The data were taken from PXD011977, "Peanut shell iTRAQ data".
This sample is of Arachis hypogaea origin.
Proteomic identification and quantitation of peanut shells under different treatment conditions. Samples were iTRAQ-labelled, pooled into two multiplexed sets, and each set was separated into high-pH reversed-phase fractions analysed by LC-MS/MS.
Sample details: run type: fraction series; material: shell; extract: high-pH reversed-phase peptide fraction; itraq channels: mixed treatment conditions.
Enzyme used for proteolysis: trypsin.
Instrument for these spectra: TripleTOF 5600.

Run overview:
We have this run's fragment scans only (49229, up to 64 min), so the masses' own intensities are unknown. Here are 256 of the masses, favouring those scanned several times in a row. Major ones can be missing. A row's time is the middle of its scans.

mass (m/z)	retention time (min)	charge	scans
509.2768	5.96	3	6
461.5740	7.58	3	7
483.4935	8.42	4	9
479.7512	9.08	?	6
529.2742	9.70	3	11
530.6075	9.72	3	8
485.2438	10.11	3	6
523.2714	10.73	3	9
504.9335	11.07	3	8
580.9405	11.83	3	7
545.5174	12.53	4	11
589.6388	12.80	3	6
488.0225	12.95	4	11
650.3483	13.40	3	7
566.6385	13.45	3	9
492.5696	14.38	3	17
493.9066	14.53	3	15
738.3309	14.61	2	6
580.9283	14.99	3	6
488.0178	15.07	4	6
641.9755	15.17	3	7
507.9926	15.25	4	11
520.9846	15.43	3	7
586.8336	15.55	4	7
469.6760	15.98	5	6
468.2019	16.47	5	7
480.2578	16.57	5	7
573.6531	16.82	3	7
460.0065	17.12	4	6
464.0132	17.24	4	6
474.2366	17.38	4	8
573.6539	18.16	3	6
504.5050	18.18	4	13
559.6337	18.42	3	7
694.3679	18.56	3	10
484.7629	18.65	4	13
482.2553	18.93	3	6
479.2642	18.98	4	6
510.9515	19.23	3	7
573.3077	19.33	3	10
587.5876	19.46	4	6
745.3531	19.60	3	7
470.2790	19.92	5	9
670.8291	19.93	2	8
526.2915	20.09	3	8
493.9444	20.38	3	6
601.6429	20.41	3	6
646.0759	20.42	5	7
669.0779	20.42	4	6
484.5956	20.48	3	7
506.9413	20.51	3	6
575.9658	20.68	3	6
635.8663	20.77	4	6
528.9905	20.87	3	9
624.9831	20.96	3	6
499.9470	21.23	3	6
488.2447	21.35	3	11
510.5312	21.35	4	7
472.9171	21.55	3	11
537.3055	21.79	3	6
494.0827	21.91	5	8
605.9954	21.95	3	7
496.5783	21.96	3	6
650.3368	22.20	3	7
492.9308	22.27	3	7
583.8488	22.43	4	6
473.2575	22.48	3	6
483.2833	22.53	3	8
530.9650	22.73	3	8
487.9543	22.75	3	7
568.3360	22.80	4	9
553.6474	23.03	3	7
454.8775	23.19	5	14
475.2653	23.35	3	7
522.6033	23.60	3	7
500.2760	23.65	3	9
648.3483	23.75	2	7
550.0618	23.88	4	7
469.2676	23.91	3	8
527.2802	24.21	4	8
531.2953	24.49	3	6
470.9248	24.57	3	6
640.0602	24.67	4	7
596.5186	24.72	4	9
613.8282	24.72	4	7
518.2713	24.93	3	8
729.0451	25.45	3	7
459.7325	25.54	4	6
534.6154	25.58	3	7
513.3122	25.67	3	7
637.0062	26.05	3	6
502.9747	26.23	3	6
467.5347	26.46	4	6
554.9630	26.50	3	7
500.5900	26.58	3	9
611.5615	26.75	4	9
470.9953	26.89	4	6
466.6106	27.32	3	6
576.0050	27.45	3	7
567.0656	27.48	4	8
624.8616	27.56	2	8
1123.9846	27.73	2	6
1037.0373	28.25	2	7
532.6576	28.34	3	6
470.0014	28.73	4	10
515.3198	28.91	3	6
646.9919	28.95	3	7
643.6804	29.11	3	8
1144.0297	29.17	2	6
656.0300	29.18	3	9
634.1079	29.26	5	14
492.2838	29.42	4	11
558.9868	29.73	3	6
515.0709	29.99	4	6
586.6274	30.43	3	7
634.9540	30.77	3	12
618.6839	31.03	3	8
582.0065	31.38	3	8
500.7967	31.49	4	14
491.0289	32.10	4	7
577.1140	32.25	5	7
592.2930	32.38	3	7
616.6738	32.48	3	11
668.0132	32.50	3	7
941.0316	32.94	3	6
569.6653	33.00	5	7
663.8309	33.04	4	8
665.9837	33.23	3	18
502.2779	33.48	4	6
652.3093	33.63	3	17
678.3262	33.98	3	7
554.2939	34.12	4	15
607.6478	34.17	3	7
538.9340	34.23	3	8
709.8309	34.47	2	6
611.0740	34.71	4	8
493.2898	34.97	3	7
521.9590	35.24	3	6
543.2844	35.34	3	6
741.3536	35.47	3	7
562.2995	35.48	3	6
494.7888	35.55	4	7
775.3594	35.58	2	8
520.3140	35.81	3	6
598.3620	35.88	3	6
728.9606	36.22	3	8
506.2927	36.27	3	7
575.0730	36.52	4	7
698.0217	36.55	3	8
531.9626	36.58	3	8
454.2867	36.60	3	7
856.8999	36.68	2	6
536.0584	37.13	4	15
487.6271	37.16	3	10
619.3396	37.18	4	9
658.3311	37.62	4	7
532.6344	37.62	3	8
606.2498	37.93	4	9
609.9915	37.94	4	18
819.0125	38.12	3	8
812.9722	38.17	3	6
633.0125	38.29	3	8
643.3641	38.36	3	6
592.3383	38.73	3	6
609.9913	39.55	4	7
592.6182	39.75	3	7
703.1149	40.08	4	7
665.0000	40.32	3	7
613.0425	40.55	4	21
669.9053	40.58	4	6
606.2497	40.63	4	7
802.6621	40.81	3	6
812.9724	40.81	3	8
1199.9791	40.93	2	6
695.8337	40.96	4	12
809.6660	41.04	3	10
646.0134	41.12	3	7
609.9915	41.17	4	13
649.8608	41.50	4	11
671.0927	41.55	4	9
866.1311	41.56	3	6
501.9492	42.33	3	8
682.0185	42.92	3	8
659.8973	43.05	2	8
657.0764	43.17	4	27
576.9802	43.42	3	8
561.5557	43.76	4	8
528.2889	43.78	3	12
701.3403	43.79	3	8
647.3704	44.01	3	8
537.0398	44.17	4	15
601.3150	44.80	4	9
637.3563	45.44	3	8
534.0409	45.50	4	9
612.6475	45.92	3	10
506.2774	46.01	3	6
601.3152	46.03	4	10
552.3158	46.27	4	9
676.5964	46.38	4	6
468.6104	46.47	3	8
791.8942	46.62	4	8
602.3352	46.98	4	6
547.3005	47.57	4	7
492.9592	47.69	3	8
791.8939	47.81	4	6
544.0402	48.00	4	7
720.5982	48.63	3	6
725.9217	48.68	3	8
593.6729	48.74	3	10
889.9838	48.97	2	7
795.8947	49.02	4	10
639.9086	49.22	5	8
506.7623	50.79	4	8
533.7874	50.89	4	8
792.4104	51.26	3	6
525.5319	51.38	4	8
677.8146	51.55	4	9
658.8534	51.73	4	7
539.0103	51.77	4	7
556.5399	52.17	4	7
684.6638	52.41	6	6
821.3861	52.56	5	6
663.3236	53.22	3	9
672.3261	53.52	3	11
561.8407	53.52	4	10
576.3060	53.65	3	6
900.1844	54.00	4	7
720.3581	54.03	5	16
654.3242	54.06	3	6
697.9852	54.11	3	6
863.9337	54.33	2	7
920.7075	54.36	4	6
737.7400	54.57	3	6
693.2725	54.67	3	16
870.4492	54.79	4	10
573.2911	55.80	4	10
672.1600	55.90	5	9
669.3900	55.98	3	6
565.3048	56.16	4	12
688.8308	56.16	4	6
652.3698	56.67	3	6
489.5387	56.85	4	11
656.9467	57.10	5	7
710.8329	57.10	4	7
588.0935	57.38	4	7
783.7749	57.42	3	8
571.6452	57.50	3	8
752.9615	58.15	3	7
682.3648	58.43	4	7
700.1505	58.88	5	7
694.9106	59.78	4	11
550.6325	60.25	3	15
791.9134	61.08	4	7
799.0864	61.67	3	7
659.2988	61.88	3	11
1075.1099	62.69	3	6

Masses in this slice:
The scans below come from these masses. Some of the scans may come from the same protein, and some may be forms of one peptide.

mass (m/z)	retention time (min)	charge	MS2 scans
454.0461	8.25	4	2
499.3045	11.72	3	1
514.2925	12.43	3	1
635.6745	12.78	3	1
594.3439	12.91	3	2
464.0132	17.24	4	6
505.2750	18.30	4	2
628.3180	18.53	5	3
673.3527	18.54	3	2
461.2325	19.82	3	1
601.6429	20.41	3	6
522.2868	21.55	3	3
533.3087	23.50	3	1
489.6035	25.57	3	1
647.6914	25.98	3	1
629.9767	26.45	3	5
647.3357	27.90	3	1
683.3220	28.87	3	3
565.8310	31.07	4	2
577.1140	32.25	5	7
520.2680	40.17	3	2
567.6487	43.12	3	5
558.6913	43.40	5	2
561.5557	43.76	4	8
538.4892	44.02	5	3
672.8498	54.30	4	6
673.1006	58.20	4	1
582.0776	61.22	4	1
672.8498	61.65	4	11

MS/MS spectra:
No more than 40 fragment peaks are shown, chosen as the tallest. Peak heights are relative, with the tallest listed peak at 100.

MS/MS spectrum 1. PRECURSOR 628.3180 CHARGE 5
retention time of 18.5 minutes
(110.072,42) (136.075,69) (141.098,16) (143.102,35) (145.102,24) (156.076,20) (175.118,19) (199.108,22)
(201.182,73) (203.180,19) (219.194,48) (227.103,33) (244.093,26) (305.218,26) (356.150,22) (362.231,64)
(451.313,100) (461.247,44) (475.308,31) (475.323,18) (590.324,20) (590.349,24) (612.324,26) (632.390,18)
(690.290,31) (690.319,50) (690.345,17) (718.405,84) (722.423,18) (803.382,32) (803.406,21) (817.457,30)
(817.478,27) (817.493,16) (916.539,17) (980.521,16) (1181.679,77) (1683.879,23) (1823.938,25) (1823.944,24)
Suggested sequence: [iTRAQ8plex]-GYSHK[iTRAQ8plex]PEEFASIQDMSN[Deamidated]GVK[iTRAQ8plex]
ID confidence: likely
Peak labels:
451.313,y(1)
722.423,y(4)
362.231,b(1)
612.324,b(3)
1181.679,b(5)
1683.879,b(9)
1823.944,b(11)-H2O
110.072,Imm-H
136.075,Imm-Y

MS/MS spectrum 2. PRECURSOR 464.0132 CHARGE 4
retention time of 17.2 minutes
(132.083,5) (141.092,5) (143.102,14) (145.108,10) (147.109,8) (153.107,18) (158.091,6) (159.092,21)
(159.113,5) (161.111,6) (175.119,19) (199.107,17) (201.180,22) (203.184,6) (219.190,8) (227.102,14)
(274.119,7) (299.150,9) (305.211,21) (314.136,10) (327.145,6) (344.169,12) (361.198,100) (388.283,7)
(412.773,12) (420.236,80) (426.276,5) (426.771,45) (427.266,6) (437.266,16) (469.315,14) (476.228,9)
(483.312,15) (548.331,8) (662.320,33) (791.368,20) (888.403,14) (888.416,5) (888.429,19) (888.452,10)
Suggested sequence: [iTRAQ8plex]-DK[iTRAQ8plex]LPESVDWR
ID confidence: confident
Peak labels:
175.119,y(1)
361.198,y(2)
476.228,y(3)
662.320,y(5)
791.368,y(6)
888.416,y(7)
420.236,b(1)
426.771,b(2) 2+
483.312,b(3) 2+
158.091,y(1)-NH3
344.169,y(2)-NH3
199.107,internal-PE-CO
227.102,internal-PE
314.136,internal-PES
159.092,Imm-W
305.211,tag ion
427.266,b(2) 2+ M+1

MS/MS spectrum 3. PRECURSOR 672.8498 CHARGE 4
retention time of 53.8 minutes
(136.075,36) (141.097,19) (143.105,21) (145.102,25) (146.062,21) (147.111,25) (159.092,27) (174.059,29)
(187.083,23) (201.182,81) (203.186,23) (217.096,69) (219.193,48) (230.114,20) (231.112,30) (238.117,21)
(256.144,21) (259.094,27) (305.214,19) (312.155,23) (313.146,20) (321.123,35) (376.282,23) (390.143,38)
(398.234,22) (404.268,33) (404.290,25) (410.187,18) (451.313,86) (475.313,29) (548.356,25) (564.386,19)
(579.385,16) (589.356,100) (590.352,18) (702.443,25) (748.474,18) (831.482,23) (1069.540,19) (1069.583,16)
Suggested sequence: [iTRAQ8plex]-VANIESGGEFTVSSAEEIIK[iTRAQ8plex]
ID confidence: probable
Peak labels:
451.313,y(1)
475.313,b(2)
589.356,b(3)
702.443,b(4)
831.482,b(5)
376.282,a(1)
305.214,tag ion
590.352,b(3) M+1

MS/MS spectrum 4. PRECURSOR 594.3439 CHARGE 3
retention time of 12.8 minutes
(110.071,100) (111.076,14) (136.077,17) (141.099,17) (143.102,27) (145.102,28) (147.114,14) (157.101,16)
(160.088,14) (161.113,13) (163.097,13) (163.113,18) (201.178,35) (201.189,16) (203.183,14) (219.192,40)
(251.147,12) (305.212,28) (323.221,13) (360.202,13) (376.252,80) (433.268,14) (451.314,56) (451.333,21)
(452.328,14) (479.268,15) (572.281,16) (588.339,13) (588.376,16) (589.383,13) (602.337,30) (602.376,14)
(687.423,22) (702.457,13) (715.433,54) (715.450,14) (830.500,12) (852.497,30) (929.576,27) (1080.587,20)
Suggested sequence: [iTRAQ8plex]-APELHVEIHK[iTRAQ8plex]
ID confidence: confident
Peak labels:
451.314,y(1)
588.376,y(2)
830.500,y(4)
929.576,y(5)
376.252,b(1)
602.337,b(3)
715.433,b(4)
852.497,b(5)
1080.587,b(7)
687.423,a(4)
588.339,p-H2O 3+
251.147,internal-LH
110.071,Imm-H
305.212,tag ion
111.076,Imm-H M+1

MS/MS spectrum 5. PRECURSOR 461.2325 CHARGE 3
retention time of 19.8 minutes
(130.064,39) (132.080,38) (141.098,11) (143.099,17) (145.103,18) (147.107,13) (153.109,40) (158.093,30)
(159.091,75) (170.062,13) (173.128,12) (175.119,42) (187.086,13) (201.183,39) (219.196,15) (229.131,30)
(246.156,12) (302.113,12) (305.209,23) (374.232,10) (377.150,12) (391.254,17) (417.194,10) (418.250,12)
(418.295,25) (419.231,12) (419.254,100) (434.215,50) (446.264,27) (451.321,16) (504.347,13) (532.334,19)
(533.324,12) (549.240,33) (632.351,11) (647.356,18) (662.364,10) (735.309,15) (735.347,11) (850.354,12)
Suggested sequence: [iTRAQ8plex]-NIDWDGMAR
ID confidence: confident
Peak labels:
175.119,y(1)
246.156,y(2)
434.215,y(4)
549.240,y(5)
735.309,y(6)
850.354,y(7)
419.254,b(1)
532.334,b(2)
647.356,b(3)
158.093,y(1)-NH3
229.131,y(2)-NH3
417.194,y(4)-NH3
391.254,a(1)
504.347,a(2)
302.113,internal-DW
159.091,Imm-W
305.209,tag ion

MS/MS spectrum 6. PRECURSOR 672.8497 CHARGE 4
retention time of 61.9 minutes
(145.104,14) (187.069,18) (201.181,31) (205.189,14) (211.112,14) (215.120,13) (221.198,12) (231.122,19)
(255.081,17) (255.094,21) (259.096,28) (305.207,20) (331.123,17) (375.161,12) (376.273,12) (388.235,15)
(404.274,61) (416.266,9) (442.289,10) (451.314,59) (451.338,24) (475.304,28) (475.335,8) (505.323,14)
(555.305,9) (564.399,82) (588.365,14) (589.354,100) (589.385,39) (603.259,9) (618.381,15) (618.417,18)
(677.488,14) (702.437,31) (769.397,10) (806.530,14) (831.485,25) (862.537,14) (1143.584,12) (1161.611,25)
The same precursor as scan 3, but 8 min later. Recurring here: that scan's b(2), b(3), b(4), b(5) and y(1).
Suggested sequence: [iTRAQ8plex]-VANIESGGEFTVSSAEEIIK[iTRAQ8plex]
ID confidence: confident
Peak labels:
451.314,y(1)
564.399,y(2)
677.488,y(3)
806.530,y(4)
404.274,b(1)
475.304,b(2)
589.354,b(3)
702.437,b(4)
831.485,b(5)
1161.611,b(9)
1143.584,b(9)-H2O
376.273,a(1)
187.069,internal-GE
259.096,internal-EE
331.123,internal-ESGG
305.207,tag ion

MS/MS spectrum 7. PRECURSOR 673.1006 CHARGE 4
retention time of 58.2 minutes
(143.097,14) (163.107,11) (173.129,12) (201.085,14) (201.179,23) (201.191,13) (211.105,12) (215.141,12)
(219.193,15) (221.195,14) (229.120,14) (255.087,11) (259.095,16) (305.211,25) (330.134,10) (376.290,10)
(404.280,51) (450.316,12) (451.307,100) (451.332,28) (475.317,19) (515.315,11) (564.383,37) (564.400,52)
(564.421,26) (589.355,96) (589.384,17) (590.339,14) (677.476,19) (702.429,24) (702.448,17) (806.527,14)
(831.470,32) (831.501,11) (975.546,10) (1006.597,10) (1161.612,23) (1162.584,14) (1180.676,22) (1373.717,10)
Suggested sequence: [iTRAQ8plex]-VANIESGGEFTVSSAEEIIK[iTRAQ8plex] selected as M+1
ID confidence: likely
Peak labels:
451.307,y(1)
564.400,y(2)
677.476,y(3)
806.527,y(4)
1006.597,y(6)
1180.676,y(8)
404.280,b(1)
475.317,b(2)
589.355,b(3)
702.448,b(4)
831.501,b(5)
975.546,b(7)
1161.612,b(9)
376.290,a(1)
201.085,internal-AE
259.095,internal-EE
330.134,internal-AEE
305.211,tag ion

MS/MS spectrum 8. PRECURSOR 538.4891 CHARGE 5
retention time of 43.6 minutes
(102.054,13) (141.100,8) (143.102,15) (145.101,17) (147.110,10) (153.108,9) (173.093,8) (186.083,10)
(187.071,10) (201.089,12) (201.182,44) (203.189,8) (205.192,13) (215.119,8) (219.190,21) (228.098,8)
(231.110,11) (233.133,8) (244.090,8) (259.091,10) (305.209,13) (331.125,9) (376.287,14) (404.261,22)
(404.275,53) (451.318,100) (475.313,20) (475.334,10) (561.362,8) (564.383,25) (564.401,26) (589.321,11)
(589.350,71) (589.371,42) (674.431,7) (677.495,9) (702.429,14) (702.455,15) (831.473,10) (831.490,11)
Same neutral mass as scan 3, in a different charge state, but 10 min earlier. The peaks in common include that scan's b(2), b(3), b(4), b(5) and y(1).
Suggested sequence: [iTRAQ8plex]-VANIESGGEFTVSSAEEIIK[iTRAQ8plex]
ID confidence: probable
Peak labels:
451.318,y(1)
564.401,y(2)
677.495,y(3)
404.275,b(1)
475.313,b(2)
589.371,b(3)
702.455,b(4)
831.490,b(5)
376.287,a(1)
561.362,a(3)
173.093,internal-AE-CO
187.071,internal-GE
201.089,internal-AE
244.090,internal-GGE
259.091,internal-EE
331.125,internal-ESGG
102.054,Imm-E
305.209,tag ion

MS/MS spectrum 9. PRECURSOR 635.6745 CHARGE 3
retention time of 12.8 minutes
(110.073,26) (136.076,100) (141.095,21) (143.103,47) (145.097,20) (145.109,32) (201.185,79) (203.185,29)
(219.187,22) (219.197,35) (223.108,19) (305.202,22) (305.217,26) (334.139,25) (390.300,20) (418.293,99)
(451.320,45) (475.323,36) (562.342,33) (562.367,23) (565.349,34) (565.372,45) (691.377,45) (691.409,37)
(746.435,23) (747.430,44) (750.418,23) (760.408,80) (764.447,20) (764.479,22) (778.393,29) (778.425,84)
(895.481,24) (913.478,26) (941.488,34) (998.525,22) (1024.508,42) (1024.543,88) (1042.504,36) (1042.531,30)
Suggested sequence: [iTRAQ8plex]-LGSESYTVQANK[iTRAQ8plex]
ID confidence: confident
Peak labels:
451.320,y(1)
565.372,y(2)
764.447,y(4)
418.293,b(1)
475.323,b(2)
562.342,b(3)
691.377,b(4)
778.425,b(5)
941.488,b(6)
1042.531,b(7)
746.435,y(4)-H2O
747.430,y(4)-NH3
760.408,b(5)-H2O
1024.508,b(7)-H2O
390.300,a(1)
750.418,a(5)
136.076,Imm-Y
305.217,tag ion

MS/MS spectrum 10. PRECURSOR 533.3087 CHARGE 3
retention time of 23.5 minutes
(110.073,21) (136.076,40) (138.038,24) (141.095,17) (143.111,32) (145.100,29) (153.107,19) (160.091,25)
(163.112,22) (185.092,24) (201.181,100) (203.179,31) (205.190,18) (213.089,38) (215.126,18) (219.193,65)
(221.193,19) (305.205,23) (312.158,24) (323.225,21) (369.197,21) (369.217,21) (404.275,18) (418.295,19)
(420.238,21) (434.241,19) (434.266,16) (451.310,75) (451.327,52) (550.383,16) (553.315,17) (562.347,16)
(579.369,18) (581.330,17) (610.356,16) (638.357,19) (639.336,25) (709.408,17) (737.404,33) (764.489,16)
Suggested sequence: [iTRAQ8plex]-EFGVPDVVK[iTRAQ8plex]
ID confidence: confident
Peak labels:
451.310,y(1)
550.383,y(2)
764.489,y(4)
434.266,b(1)
581.330,b(2)
638.357,b(3)
737.404,b(4)
553.315,a(2)
610.356,a(3)
312.158,internal-VPD

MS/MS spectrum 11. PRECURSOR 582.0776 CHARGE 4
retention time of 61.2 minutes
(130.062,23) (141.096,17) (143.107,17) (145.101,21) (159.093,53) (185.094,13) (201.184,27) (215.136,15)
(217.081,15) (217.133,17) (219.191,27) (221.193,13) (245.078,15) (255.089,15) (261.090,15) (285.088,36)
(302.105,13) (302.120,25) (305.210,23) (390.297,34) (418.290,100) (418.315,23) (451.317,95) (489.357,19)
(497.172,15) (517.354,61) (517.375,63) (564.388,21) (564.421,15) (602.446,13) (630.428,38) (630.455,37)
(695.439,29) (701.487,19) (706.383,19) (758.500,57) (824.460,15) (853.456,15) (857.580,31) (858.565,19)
Suggested sequence: [iTRAQ8plex]-LVLAGVWDETIEMLK[iTRAQ8plex]
ID confidence: confident
Peak labels:
451.317,y(1)
564.388,y(2)
695.439,y(3)
824.460,y(4)
418.290,b(1)
517.375,b(2)
630.455,b(3)
701.487,b(4)
758.500,b(5)
857.580,b(6)
390.297,a(1)
489.357,a(2)
602.446,a(3)
215.136,internal-TI
217.081,internal-DE-CO
245.078,internal-DE
261.090,internal-EM
159.093,Imm-W
305.210,tag ion

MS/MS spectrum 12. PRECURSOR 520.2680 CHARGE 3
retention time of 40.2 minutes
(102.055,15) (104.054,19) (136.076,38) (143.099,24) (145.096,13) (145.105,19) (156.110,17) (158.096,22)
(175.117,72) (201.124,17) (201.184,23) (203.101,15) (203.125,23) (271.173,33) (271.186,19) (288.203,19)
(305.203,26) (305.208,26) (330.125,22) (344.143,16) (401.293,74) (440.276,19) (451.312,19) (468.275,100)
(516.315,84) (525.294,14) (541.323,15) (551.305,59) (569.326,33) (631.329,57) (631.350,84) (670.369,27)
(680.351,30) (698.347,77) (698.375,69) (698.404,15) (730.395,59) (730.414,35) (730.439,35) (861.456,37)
Suggested sequence: [iTRAQ8plex]-YTEMVDDIIR
ID confidence: confident
Peak labels:
175.117,y(1)
288.203,y(2)
401.293,y(3)
516.315,y(4)
631.350,y(5)
730.414,y(6)
861.456,y(7)
468.275,b(1)
569.326,b(2)
698.375,b(3)
158.096,y(1)-NH3
271.173,y(2)-NH3
551.305,b(2)-H2O
680.351,b(3)-H2O
440.276,a(1)
541.323,a(2)
670.369,a(3)
344.143,internal-DDI
102.055,Imm-E
104.054,Imm-M
136.076,Imm-Y

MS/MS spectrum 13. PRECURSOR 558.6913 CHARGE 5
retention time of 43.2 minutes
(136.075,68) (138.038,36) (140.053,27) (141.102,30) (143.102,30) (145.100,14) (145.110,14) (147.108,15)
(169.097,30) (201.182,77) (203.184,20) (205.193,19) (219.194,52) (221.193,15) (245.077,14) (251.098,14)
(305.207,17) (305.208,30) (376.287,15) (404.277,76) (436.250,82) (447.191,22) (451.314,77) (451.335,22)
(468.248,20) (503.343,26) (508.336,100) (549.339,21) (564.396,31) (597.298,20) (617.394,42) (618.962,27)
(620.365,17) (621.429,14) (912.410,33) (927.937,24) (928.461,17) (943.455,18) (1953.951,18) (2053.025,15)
Suggested sequence: [iTRAQ8plex]-VVNIDDYEDVPAYDELALK[iTRAQ8plex]
ID confidence: probable
Peak labels:
451.314,y(1)
564.396,y(2)
404.277,b(1)
503.343,b(2)
617.394,b(3)
376.287,a(1)
447.191,internal-PAYD
136.075,Imm-Y
305.208,tag ion

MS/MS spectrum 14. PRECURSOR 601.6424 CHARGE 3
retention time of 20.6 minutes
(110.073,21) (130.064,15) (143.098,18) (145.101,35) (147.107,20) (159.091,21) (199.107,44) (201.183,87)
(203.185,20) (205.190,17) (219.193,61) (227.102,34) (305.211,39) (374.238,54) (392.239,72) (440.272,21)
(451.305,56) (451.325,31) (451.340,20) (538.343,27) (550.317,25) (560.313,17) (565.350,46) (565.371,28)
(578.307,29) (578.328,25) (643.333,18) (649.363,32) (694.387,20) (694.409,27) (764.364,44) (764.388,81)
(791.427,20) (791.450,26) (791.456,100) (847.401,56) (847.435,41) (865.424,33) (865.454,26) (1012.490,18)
Suggested sequence: [iTRAQ8plex]-SWAN[Deamidated]TFPENK[iTRAQ8plex]
ID confidence: confident
Peak labels:
451.325,y(1)
565.371,y(2)
694.409,y(3)
791.456,y(4)
392.239,b(1)
578.328,b(2)
649.363,b(3)
764.388,b(4)
865.424,b(5)
1012.490,b(6)
560.313,b(2)-H2O
847.435,b(5)-H2O
550.317,a(2)
159.091,Imm-W
305.211,tag ion

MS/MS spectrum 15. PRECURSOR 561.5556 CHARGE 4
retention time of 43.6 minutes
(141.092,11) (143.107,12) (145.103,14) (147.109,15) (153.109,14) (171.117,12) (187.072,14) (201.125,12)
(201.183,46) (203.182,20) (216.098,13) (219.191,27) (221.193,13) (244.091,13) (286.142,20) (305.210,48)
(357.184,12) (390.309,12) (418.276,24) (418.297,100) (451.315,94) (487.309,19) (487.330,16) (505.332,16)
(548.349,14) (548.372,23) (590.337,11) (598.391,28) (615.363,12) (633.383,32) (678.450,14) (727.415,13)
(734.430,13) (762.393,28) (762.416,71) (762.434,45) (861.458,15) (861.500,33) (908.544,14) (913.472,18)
Suggested sequence: [iTRAQ8plex]-ISQEVLGDALGEEFK[iTRAQ8plex]
ID confidence: confident
Peak labels:
451.315,y(1)
598.391,y(2)
727.415,y(3)
913.472,y(5)
418.297,b(1)
505.332,b(2)
633.383,b(3)
762.434,b(4)
861.500,b(5)
861.458,y(13)-NH3 2+
487.309,b(2)-H2O
615.363,b(3)-H2O
390.309,a(1)
734.430,a(4)
171.117,internal-LG
187.072,internal-DA
216.098,internal-SQ
244.091,internal-GDA
286.142,internal-LGD
305.210,tag ion

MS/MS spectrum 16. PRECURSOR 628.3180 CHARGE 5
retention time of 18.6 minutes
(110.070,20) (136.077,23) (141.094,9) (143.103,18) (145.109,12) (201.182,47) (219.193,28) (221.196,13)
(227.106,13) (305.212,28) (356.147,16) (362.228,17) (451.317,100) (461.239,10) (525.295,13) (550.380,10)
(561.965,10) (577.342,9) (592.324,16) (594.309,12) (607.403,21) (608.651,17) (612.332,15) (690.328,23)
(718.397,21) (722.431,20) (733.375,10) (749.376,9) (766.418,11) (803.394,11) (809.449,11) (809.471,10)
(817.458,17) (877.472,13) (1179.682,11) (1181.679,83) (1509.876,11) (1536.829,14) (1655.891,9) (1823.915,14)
Suggested sequence: [iTRAQ8plex]-GYSHK[iTRAQ8plex]PEEFASIQDMSN[Deamidated]GVK[iTRAQ8plex]
ID confidence: confident
Peak labels:
451.317,y(1)
550.380,y(2)
607.403,y(3)
722.431,y(4)
809.471,y(5)
362.228,b(1)
525.295,b(2)
612.332,b(3)
749.376,b(4)
1181.679,b(5)
1536.829,b(8)
561.965,b(9) 3+
733.375,b(14) 3+
594.309,b(3)-H2O
1823.915,b(11)-H2O
356.147,internal-PEE
110.070,Imm-H
136.077,Imm-Y
305.212,tag ion

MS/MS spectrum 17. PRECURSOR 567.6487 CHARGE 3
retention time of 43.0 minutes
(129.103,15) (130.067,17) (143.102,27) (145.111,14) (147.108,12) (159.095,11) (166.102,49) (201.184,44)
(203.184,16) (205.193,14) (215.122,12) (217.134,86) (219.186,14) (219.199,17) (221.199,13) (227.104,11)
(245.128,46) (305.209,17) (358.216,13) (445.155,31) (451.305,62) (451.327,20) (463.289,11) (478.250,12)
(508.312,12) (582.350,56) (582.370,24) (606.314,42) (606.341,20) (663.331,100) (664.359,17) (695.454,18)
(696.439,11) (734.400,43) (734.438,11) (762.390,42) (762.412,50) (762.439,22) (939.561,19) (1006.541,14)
Suggested sequence: [iTRAQ8plex]-WDGVPFLMK[iTRAQ8plex]
ID confidence: confident
Peak labels:
451.327,y(1)
582.350,y(2)
695.454,y(3)
939.561,y(5)
606.314,b(2)
663.331,b(3)
762.412,b(4)
1006.541,b(6)
463.289,a(1)
358.216,internal-PFL
305.209,tag ion

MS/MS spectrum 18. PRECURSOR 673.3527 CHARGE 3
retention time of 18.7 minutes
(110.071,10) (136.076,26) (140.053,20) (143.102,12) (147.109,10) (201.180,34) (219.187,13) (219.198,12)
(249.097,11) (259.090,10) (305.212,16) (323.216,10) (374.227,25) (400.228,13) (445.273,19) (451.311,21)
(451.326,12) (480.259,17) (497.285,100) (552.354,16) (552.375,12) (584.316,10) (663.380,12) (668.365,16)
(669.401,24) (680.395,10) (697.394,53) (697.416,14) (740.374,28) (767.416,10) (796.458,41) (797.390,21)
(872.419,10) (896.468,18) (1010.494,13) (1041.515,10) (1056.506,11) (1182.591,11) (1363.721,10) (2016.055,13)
Suggested sequence: [iTRAQ8plex]-TFDEVNSQLQTK[iTRAQ8plex]
ID confidence: probable
Peak labels:
451.311,y(1)
552.375,y(2)
668.365,b(3)
797.390,b(4)
896.468,b(5)
1010.494,b(6)
663.380,y(3)-NH3
305.212,tag ion

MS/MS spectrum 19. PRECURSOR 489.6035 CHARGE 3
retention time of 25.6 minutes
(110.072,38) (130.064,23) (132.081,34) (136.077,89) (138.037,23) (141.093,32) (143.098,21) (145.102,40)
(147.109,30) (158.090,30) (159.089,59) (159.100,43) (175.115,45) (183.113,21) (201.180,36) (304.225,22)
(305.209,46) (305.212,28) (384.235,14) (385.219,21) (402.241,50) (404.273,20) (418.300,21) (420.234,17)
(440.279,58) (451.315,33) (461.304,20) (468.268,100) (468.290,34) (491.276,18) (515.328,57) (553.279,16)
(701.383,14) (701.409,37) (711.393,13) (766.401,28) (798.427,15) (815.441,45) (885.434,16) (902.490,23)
Suggested sequence: [iTRAQ8plex]-YPSNWIQVR
ID confidence: confident
Peak labels:
175.115,y(1)
402.241,y(3)
515.328,y(4)
701.409,y(5)
815.441,y(6)
902.490,y(7)
468.268,b(1)
766.401,b(4)
158.090,y(1)-NH3
384.235,y(3)-H2O
385.219,y(3)-NH3
798.427,y(6)-NH3
885.434,y(7)-NH3
491.276,y(8)-H2O 2+
440.279,a(1)
136.077,Imm-Y
159.089,Imm-W
305.209,tag ion

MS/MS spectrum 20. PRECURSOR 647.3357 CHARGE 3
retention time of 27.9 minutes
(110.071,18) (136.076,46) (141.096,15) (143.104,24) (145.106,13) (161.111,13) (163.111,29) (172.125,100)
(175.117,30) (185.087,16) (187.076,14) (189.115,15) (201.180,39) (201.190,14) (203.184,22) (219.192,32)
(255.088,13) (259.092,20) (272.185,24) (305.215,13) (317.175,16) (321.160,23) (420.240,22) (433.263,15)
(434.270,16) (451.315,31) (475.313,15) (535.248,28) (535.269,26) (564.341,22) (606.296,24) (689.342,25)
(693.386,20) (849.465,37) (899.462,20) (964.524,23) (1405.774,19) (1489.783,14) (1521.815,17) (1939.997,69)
Suggested sequence: [iTRAQ8plex]-DDATIRDGVELIYR
ID confidence: confident
Peak labels:
175.117,y(1)
564.341,y(4)
693.386,y(5)
849.465,y(7)
964.524,y(8)
1405.774,y(12)
420.240,b(1)
535.269,b(2)
606.296,b(3)
1489.783,b(11)
321.160,y(2)-NH3
689.342,b(4)-H2O
136.076,Imm-Y
305.215,tag ion

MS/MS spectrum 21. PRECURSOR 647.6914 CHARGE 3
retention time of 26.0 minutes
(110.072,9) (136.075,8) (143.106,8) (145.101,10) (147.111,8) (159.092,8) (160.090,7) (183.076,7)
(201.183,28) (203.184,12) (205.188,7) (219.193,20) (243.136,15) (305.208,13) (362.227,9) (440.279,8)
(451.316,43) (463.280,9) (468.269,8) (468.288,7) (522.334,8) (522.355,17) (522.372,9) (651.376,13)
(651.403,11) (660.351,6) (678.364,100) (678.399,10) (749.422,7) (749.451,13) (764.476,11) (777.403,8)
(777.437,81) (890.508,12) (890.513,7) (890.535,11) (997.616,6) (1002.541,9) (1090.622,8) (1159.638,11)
Suggested sequence: [iTRAQ8plex]-GTTNVLEASLEAK[iTRAQ8plex]
ID confidence: confident
Peak labels:
451.316,y(1)
522.355,y(2)
651.403,y(3)
764.476,y(4)
362.227,b(1)
463.280,b(2)
678.364,b(4)
777.437,b(5)
890.535,b(6)
1090.622,b(8)
660.351,b(4)-H2O
1002.541,b(7)-NH3
1159.638,b(9)-H2O
749.451,a(5)
243.136,internal-LE
305.208,tag ion

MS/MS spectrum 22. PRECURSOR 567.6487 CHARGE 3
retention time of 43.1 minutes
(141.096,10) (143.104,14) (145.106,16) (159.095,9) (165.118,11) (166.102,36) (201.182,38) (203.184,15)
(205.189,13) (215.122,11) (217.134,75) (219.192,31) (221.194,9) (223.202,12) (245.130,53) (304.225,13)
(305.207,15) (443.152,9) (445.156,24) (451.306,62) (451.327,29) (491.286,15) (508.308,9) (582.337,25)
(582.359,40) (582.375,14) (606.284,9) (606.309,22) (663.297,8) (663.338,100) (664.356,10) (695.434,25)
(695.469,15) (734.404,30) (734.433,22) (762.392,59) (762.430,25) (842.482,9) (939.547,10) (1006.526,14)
The same precursor as scan 17 and at about the same time. Shared peaks include that scan's b(2), b(3), b(6), y(1), y(2) and y(5).
Suggested sequence: [iTRAQ8plex]-WDGVPFLMK[iTRAQ8plex]
ID confidence: confident
Peak labels:
451.327,y(1)
582.359,y(2)
695.434,y(3)
842.482,y(4)
939.547,y(5)
491.286,b(1)
606.309,b(2)
663.338,b(3)
762.392,b(4)
1006.526,b(6)
734.404,a(4)
305.207,tag ion

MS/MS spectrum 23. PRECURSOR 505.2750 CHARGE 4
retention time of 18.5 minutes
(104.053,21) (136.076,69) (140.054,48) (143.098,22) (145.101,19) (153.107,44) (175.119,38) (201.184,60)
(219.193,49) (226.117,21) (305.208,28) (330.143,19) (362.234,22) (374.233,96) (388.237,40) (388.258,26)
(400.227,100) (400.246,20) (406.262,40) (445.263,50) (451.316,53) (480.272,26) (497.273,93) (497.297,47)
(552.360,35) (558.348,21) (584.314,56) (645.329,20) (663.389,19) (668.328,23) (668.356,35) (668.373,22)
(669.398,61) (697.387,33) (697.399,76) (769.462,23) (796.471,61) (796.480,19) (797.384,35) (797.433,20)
The same neutral mass as scan 18, at another charge and at about the same time. Recurring here: scan 18's b(3), b(4) and y(1).
Suggested sequence: [iTRAQ8plex]-TFDEVNSQLQTK[iTRAQ8plex]
ID confidence: probable
Peak labels:
451.316,y(1)
552.360,y(2)
406.262,b(1)
668.356,b(3)
797.384,b(4)
663.389,y(3)-NH3
388.258,y(4)-H2O 2+
305.208,tag ion

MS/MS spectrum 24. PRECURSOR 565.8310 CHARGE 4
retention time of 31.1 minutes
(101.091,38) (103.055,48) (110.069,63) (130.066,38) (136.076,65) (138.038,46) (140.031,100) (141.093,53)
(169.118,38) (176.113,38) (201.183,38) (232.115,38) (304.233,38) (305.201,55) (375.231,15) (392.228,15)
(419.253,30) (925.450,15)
Suggested sequence: no confident match

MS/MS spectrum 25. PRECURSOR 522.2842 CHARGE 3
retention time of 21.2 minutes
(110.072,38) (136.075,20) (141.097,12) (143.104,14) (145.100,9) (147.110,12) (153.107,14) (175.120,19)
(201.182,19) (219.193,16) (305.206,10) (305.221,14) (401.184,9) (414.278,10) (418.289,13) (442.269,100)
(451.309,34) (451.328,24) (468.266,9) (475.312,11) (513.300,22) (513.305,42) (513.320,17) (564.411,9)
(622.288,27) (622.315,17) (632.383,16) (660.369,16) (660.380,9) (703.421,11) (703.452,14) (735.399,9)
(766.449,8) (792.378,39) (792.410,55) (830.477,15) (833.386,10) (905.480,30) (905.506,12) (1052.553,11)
Suggested sequence: [iTRAQ8plex]-HAFIGLGFNER
ID confidence: confident
Peak labels:
175.120,y(1)
622.288,y(5)
735.399,y(6)
792.410,y(7)
905.480,y(8)
1052.553,y(9)
442.269,b(1)
513.305,b(2)
660.380,b(3)
830.477,b(5)
401.184,y(3)-NH3
414.278,a(1)
632.383,a(3)
110.072,Imm-H

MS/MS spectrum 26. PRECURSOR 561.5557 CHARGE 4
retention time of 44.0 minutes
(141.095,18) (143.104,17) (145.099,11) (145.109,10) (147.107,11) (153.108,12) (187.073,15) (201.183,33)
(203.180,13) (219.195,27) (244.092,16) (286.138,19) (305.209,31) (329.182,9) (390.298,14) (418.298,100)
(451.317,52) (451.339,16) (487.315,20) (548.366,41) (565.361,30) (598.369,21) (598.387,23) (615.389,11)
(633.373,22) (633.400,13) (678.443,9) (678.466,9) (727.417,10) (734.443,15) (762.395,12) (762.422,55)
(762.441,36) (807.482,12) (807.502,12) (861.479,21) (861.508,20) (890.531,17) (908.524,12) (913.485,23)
Same precursor as scan 15 and at about the same time. Recurring here: that scan's b(1), b(4), b(5), y(1), y(2), y(3) and y(5).
Suggested sequence: [iTRAQ8plex]-ISQEVLGDALGEEFK[iTRAQ8plex]
ID confidence: confident
Peak labels:
451.317,y(1)
598.387,y(2)
727.417,y(3)
913.485,y(5)
418.298,b(1)
633.400,b(3)
762.422,b(4)
861.508,b(5)
861.479,y(13)-NH3 2+
487.315,b(2)-H2O
615.389,b(3)-H2O
390.298,a(1)
734.443,a(4)
187.073,internal-DA
244.092,internal-GDA
286.138,internal-LGD
305.209,tag ion

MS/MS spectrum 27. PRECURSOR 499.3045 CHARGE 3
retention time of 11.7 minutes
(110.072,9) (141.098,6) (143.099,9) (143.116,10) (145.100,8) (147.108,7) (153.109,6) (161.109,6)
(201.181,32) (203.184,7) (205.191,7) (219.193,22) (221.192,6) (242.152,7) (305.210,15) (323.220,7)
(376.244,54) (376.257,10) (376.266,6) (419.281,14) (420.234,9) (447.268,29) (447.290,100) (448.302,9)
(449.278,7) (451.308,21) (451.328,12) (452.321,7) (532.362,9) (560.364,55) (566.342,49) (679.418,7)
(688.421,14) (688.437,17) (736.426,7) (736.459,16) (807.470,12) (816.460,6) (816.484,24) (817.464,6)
Suggested sequence: [iTRAQ8plex]-AALEAERK[iTRAQ8plex]
ID confidence: probable
Peak labels:
451.328,y(1)
736.459,y(3)
807.470,y(4)
376.244,b(1)
447.290,b(2)
560.364,b(3)
419.281,a(2)
532.362,a(3)
305.210,tag ion
448.302,b(2) M+1

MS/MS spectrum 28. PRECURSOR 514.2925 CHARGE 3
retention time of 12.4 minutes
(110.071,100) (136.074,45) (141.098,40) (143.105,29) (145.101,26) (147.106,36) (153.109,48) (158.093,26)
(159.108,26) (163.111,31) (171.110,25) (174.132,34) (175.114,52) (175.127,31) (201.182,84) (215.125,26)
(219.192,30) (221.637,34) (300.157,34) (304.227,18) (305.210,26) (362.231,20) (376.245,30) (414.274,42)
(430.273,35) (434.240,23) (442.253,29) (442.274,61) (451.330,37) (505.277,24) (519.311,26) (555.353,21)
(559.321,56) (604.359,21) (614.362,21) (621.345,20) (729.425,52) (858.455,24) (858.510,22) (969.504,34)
Suggested sequence: [iTRAQ8plex]-HIQEGIEIAAR
ID confidence: confident
Peak labels:
175.114,y(1)
430.273,y(4)
559.321,y(5)
729.425,y(7)
858.455,y(8)
442.274,b(1)
221.637,b(1) 2+
555.353,b(2)
158.093,y(1)-NH3
300.157,y(3)-NH3
969.504,y(9)-NH3
604.359,b(8)-NH3 2+
414.274,a(1)
171.110,internal-GI
110.071,Imm-H
305.210,tag ion

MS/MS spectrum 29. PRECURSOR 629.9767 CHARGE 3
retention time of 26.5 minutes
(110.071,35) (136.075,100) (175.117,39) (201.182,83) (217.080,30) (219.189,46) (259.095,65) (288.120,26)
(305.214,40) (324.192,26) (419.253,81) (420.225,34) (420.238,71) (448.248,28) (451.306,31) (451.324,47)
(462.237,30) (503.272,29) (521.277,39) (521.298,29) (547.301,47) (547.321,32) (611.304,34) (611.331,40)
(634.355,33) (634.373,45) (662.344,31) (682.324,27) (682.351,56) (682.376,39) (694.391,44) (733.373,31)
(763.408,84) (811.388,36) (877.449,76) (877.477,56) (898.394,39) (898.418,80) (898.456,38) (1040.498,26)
Suggested sequence: [iTRAQ8plex]-DTLENISEAYATTR
ID confidence: confident
Peak labels:
175.117,y(1)
448.248,y(4)
611.304,y(5)
682.351,y(6)
811.388,y(7)
898.418,y(8)
420.238,b(1)
763.408,b(4)
877.449,b(5)
503.272,b(2)-H2O
288.120,internal-SEA
136.075,Imm-Y
305.214,tag ion

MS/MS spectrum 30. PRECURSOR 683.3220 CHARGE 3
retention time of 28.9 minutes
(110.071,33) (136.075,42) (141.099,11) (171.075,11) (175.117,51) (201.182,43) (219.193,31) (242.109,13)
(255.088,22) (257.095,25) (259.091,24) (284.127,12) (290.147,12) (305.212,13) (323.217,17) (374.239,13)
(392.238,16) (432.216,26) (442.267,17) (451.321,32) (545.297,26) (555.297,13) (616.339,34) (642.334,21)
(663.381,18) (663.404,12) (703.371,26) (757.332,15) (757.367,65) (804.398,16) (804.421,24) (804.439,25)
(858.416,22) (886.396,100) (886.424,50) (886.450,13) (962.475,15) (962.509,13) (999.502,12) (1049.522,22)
Suggested sequence: [iTRAQ8plex]-SYSDEISSATSAIAADR
ID confidence: confident
Peak labels:
175.117,y(1)
290.147,y(2)
432.216,y(4)
545.297,y(5)
616.339,y(6)
703.371,y(7)
804.421,y(8)
962.475,y(10)
1049.522,y(11)
392.238,b(1)
555.297,b(2)
642.334,b(3)
757.367,b(4)
886.396,b(5)
999.502,b(6)
858.416,y(9)-NH3
136.075,Imm-Y
305.212,tag ion

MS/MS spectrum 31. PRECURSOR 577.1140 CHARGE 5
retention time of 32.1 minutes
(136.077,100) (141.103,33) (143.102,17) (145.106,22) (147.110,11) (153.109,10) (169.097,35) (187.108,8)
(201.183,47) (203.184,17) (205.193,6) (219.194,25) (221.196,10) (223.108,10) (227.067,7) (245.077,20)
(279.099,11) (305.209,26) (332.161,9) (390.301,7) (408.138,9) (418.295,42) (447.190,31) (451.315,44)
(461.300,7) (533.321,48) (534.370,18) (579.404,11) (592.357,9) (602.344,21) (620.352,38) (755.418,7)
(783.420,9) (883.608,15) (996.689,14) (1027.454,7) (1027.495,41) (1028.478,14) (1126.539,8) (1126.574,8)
Suggested sequence: [iTRAQ8plex]-IDSYEDVPAYDELALK[iTRAQ8plex]K[iTRAQ8plex]
ID confidence: confident
Peak labels:
451.315,y(1)
883.608,y(2)
996.689,y(3)
534.370,y(4) 2+
418.295,b(1)
533.321,b(2)
620.352,b(3)
783.420,b(4)
1027.495,b(6)
1126.574,b(7)
602.344,b(3)-H2O
390.301,a(1)
592.357,a(3)
755.418,a(4)
141.103,internal-PA-CO
169.097,internal-PA
227.067,internal-ED-H2O
245.077,internal-ED
279.099,internal-YD
332.161,internal-PAY
408.138,internal-YED
447.190,internal-PAYD
136.077,Imm-Y
305.209,tag ion

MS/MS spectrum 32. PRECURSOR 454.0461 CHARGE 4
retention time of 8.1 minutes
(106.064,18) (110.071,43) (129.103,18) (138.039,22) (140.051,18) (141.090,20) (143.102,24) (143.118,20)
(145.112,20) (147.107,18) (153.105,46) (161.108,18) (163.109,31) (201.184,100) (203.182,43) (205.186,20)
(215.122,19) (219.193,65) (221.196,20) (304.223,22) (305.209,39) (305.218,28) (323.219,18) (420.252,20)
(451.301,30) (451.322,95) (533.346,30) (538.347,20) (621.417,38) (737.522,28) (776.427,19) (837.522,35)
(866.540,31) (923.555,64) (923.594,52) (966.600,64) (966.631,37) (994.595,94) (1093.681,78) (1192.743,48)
Suggested sequence: [iTRAQ8plex]-K[iTRAQ8plex]EGAVVAVK[iTRAQ8plex]
ID confidence: confident
Peak labels:
451.322,y(1)
621.417,y(3)
737.522,b(1)
866.540,b(2)
923.594,b(3)
994.595,b(4)
1093.681,b(5)
1192.743,b(6)
533.346,y(2)-NH3
538.347,b(5)-H2O 2+
305.209,tag ion

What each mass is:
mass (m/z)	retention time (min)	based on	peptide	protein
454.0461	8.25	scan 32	[iTRAQ8plex]-K[iTRAQ8plex]EGAVVAVK[iTRAQ8plex]	Cysteine proteinase (A0A445CXS3)
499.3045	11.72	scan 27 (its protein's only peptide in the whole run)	[iTRAQ8plex]-AALEAERK[iTRAQ8plex]	mRNA export factor GLE1 (A0A445B9B9) (rests on one peptide)
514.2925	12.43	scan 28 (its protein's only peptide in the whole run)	[iTRAQ8plex]-HIQEGIEIAAR	DUF218 domain-containing protein (A0A445A5A2) (rests on one peptide)
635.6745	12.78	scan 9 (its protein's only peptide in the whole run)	[iTRAQ8plex]-LGSESYTVQANK[iTRAQ8plex]	Uncharacterized protein (A0A445DA02) (rests on one peptide)
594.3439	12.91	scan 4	[iTRAQ8plex]-APELHVEIHK[iTRAQ8plex]	Mitochondrial import receptor subunit TOM20 (A0A444X9R9)
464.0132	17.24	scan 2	[iTRAQ8plex]-DK[iTRAQ8plex]LPESVDWR	Cysteine proteinase (A0A445CXS3)
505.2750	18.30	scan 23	[iTRAQ8plex]-TFDEVNSQLQTK[iTRAQ8plex]	ATP synthase subunit d, mitochondrial (A0A444XT34)
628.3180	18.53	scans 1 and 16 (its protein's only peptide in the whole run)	[iTRAQ8plex]-GYSHK[iTRAQ8plex]PEEFASIQDMSN[Deamidated]GVK[iTRAQ8plex]	Ureidoglycolate hydrolase (A0A444XQR9) (rests on one peptide)
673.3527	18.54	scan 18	[iTRAQ8plex]-TFDEVNSQLQTK[iTRAQ8plex]	ATP synthase subunit d, mitochondrial (A0A444XT34)
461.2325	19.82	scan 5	[iTRAQ8plex]-NIDWDGMAR	ATP synthase subunit d, mitochondrial (A0A444XT34)
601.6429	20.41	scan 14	[iTRAQ8plex]-SWAN[Deamidated]TFPENK[iTRAQ8plex]	Glutaredoxin-dependent peroxiredoxin (Q06H32)
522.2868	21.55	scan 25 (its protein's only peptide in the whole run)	[iTRAQ8plex]-HAFIGLGFNER	NECAP PHear domain-containing protein (A0A445EFZ2) (rests on one peptide)
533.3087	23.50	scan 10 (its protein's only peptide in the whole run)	[iTRAQ8plex]-EFGVPDVVK[iTRAQ8plex]	CNH domain-containing protein (A0A444WS48) (rests on one peptide)
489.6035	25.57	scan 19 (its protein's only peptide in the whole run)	[iTRAQ8plex]-YPSNWIQVR	PsbP C-terminal domain-containing protein (A0A445EHP2) (rests on one peptide)
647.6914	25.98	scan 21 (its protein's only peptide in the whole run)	[iTRAQ8plex]-GTTNVLEASLEAK[iTRAQ8plex]	Cinnamoyl-CoA reductase (A0A6B9V3N5) (rests on one peptide)
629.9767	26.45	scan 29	[iTRAQ8plex]-DTLENISEAYATTR	Pentacotripeptide-repeat region of PRORP domain-containing protein (A0A444XX80)
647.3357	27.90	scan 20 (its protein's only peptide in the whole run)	[iTRAQ8plex]-DDATIRDGVELIYR	protein-disulfide reductase (A0A445CCM1) (rests on one peptide)
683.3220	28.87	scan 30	[iTRAQ8plex]-SYSDEISSATSAIAADR	Pentacotripeptide-repeat region of PRORP domain-containing protein (A0A444XX80)
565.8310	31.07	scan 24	unlabelled	-
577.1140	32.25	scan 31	[iTRAQ8plex]-IDSYEDVPAYDELALK[iTRAQ8plex]K[iTRAQ8plex]	a variant or close relative of Cysteine proteinase (A0A445CXS3)
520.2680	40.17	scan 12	[iTRAQ8plex]-YTEMVDDIIR	BRO1 domain-containing protein (A0A445BEV0)
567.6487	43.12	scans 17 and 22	[iTRAQ8plex]-WDGVPFLMK[iTRAQ8plex]	Glucose-6-phosphate 1-dehydrogenase (A0A445DAE4)
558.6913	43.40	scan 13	[iTRAQ8plex]-VVNIDDYEDVPAYDELALK[iTRAQ8plex]	Cysteine proteinase (A0A445CXS3)
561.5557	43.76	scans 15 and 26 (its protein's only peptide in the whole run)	[iTRAQ8plex]-ISQEVLGDALGEEFK[iTRAQ8plex]	40S ribosomal protein S6 (A0A445BBI6) (rests on one peptide)
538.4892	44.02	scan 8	[iTRAQ8plex]-VANIESGGEFTVSSAEEIIK[iTRAQ8plex]	Glutaredoxin-dependent peroxiredoxin (Q06H32)
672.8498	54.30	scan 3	[iTRAQ8plex]-VANIESGGEFTVSSAEEIIK[iTRAQ8plex]	Glutaredoxin-dependent peroxiredoxin (Q06H32)
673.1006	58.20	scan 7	[iTRAQ8plex]-VANIESGGEFTVSSAEEIIK[iTRAQ8plex] selected as M+1 (uncertain)	Glutaredoxin-dependent peroxiredoxin (Q06H32), if the peptide is right
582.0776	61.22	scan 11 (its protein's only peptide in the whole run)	[iTRAQ8plex]-LVLAGVWDETIEMLK[iTRAQ8plex]	Uncharacterized protein (A0A445D0F0) (rests on one peptide)
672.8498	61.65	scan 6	[iTRAQ8plex]-VANIESGGEFTVSSAEEIIK[iTRAQ8plex]	Glutaredoxin-dependent peroxiredoxin (Q06H32)

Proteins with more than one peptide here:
- Scans 2, 13, 31 and 32: 4 peptides of Cysteine proteinase (Ahy_A06g030910, A0A445CXS3) or of its close relatives.
- Scans 3, 6, 8 and 14: 2 peptides of Glutaredoxin-dependent peroxiredoxin (Ahy_B05g074802, Q06H32). These scans cover residues 87-96 and 141-160 of its 162 residues. Scan 7 may belong here too.
- Scans 5, 18 and 23: 2 peptides of ATP synthase subunit d, mitochondrial (Ahy_A09g041504, A0A444XT34). These scans cover residues 18-26 and 43-54 of its 168 residues.
- Scans 29 and 30: 2 peptides of Pentacotripeptide-repeat region of PRORP domain-containing protein (Ahy_B09g100236, A0A444XX80). These scans cover residues 177-190 and 448-464 of its 1148 residues.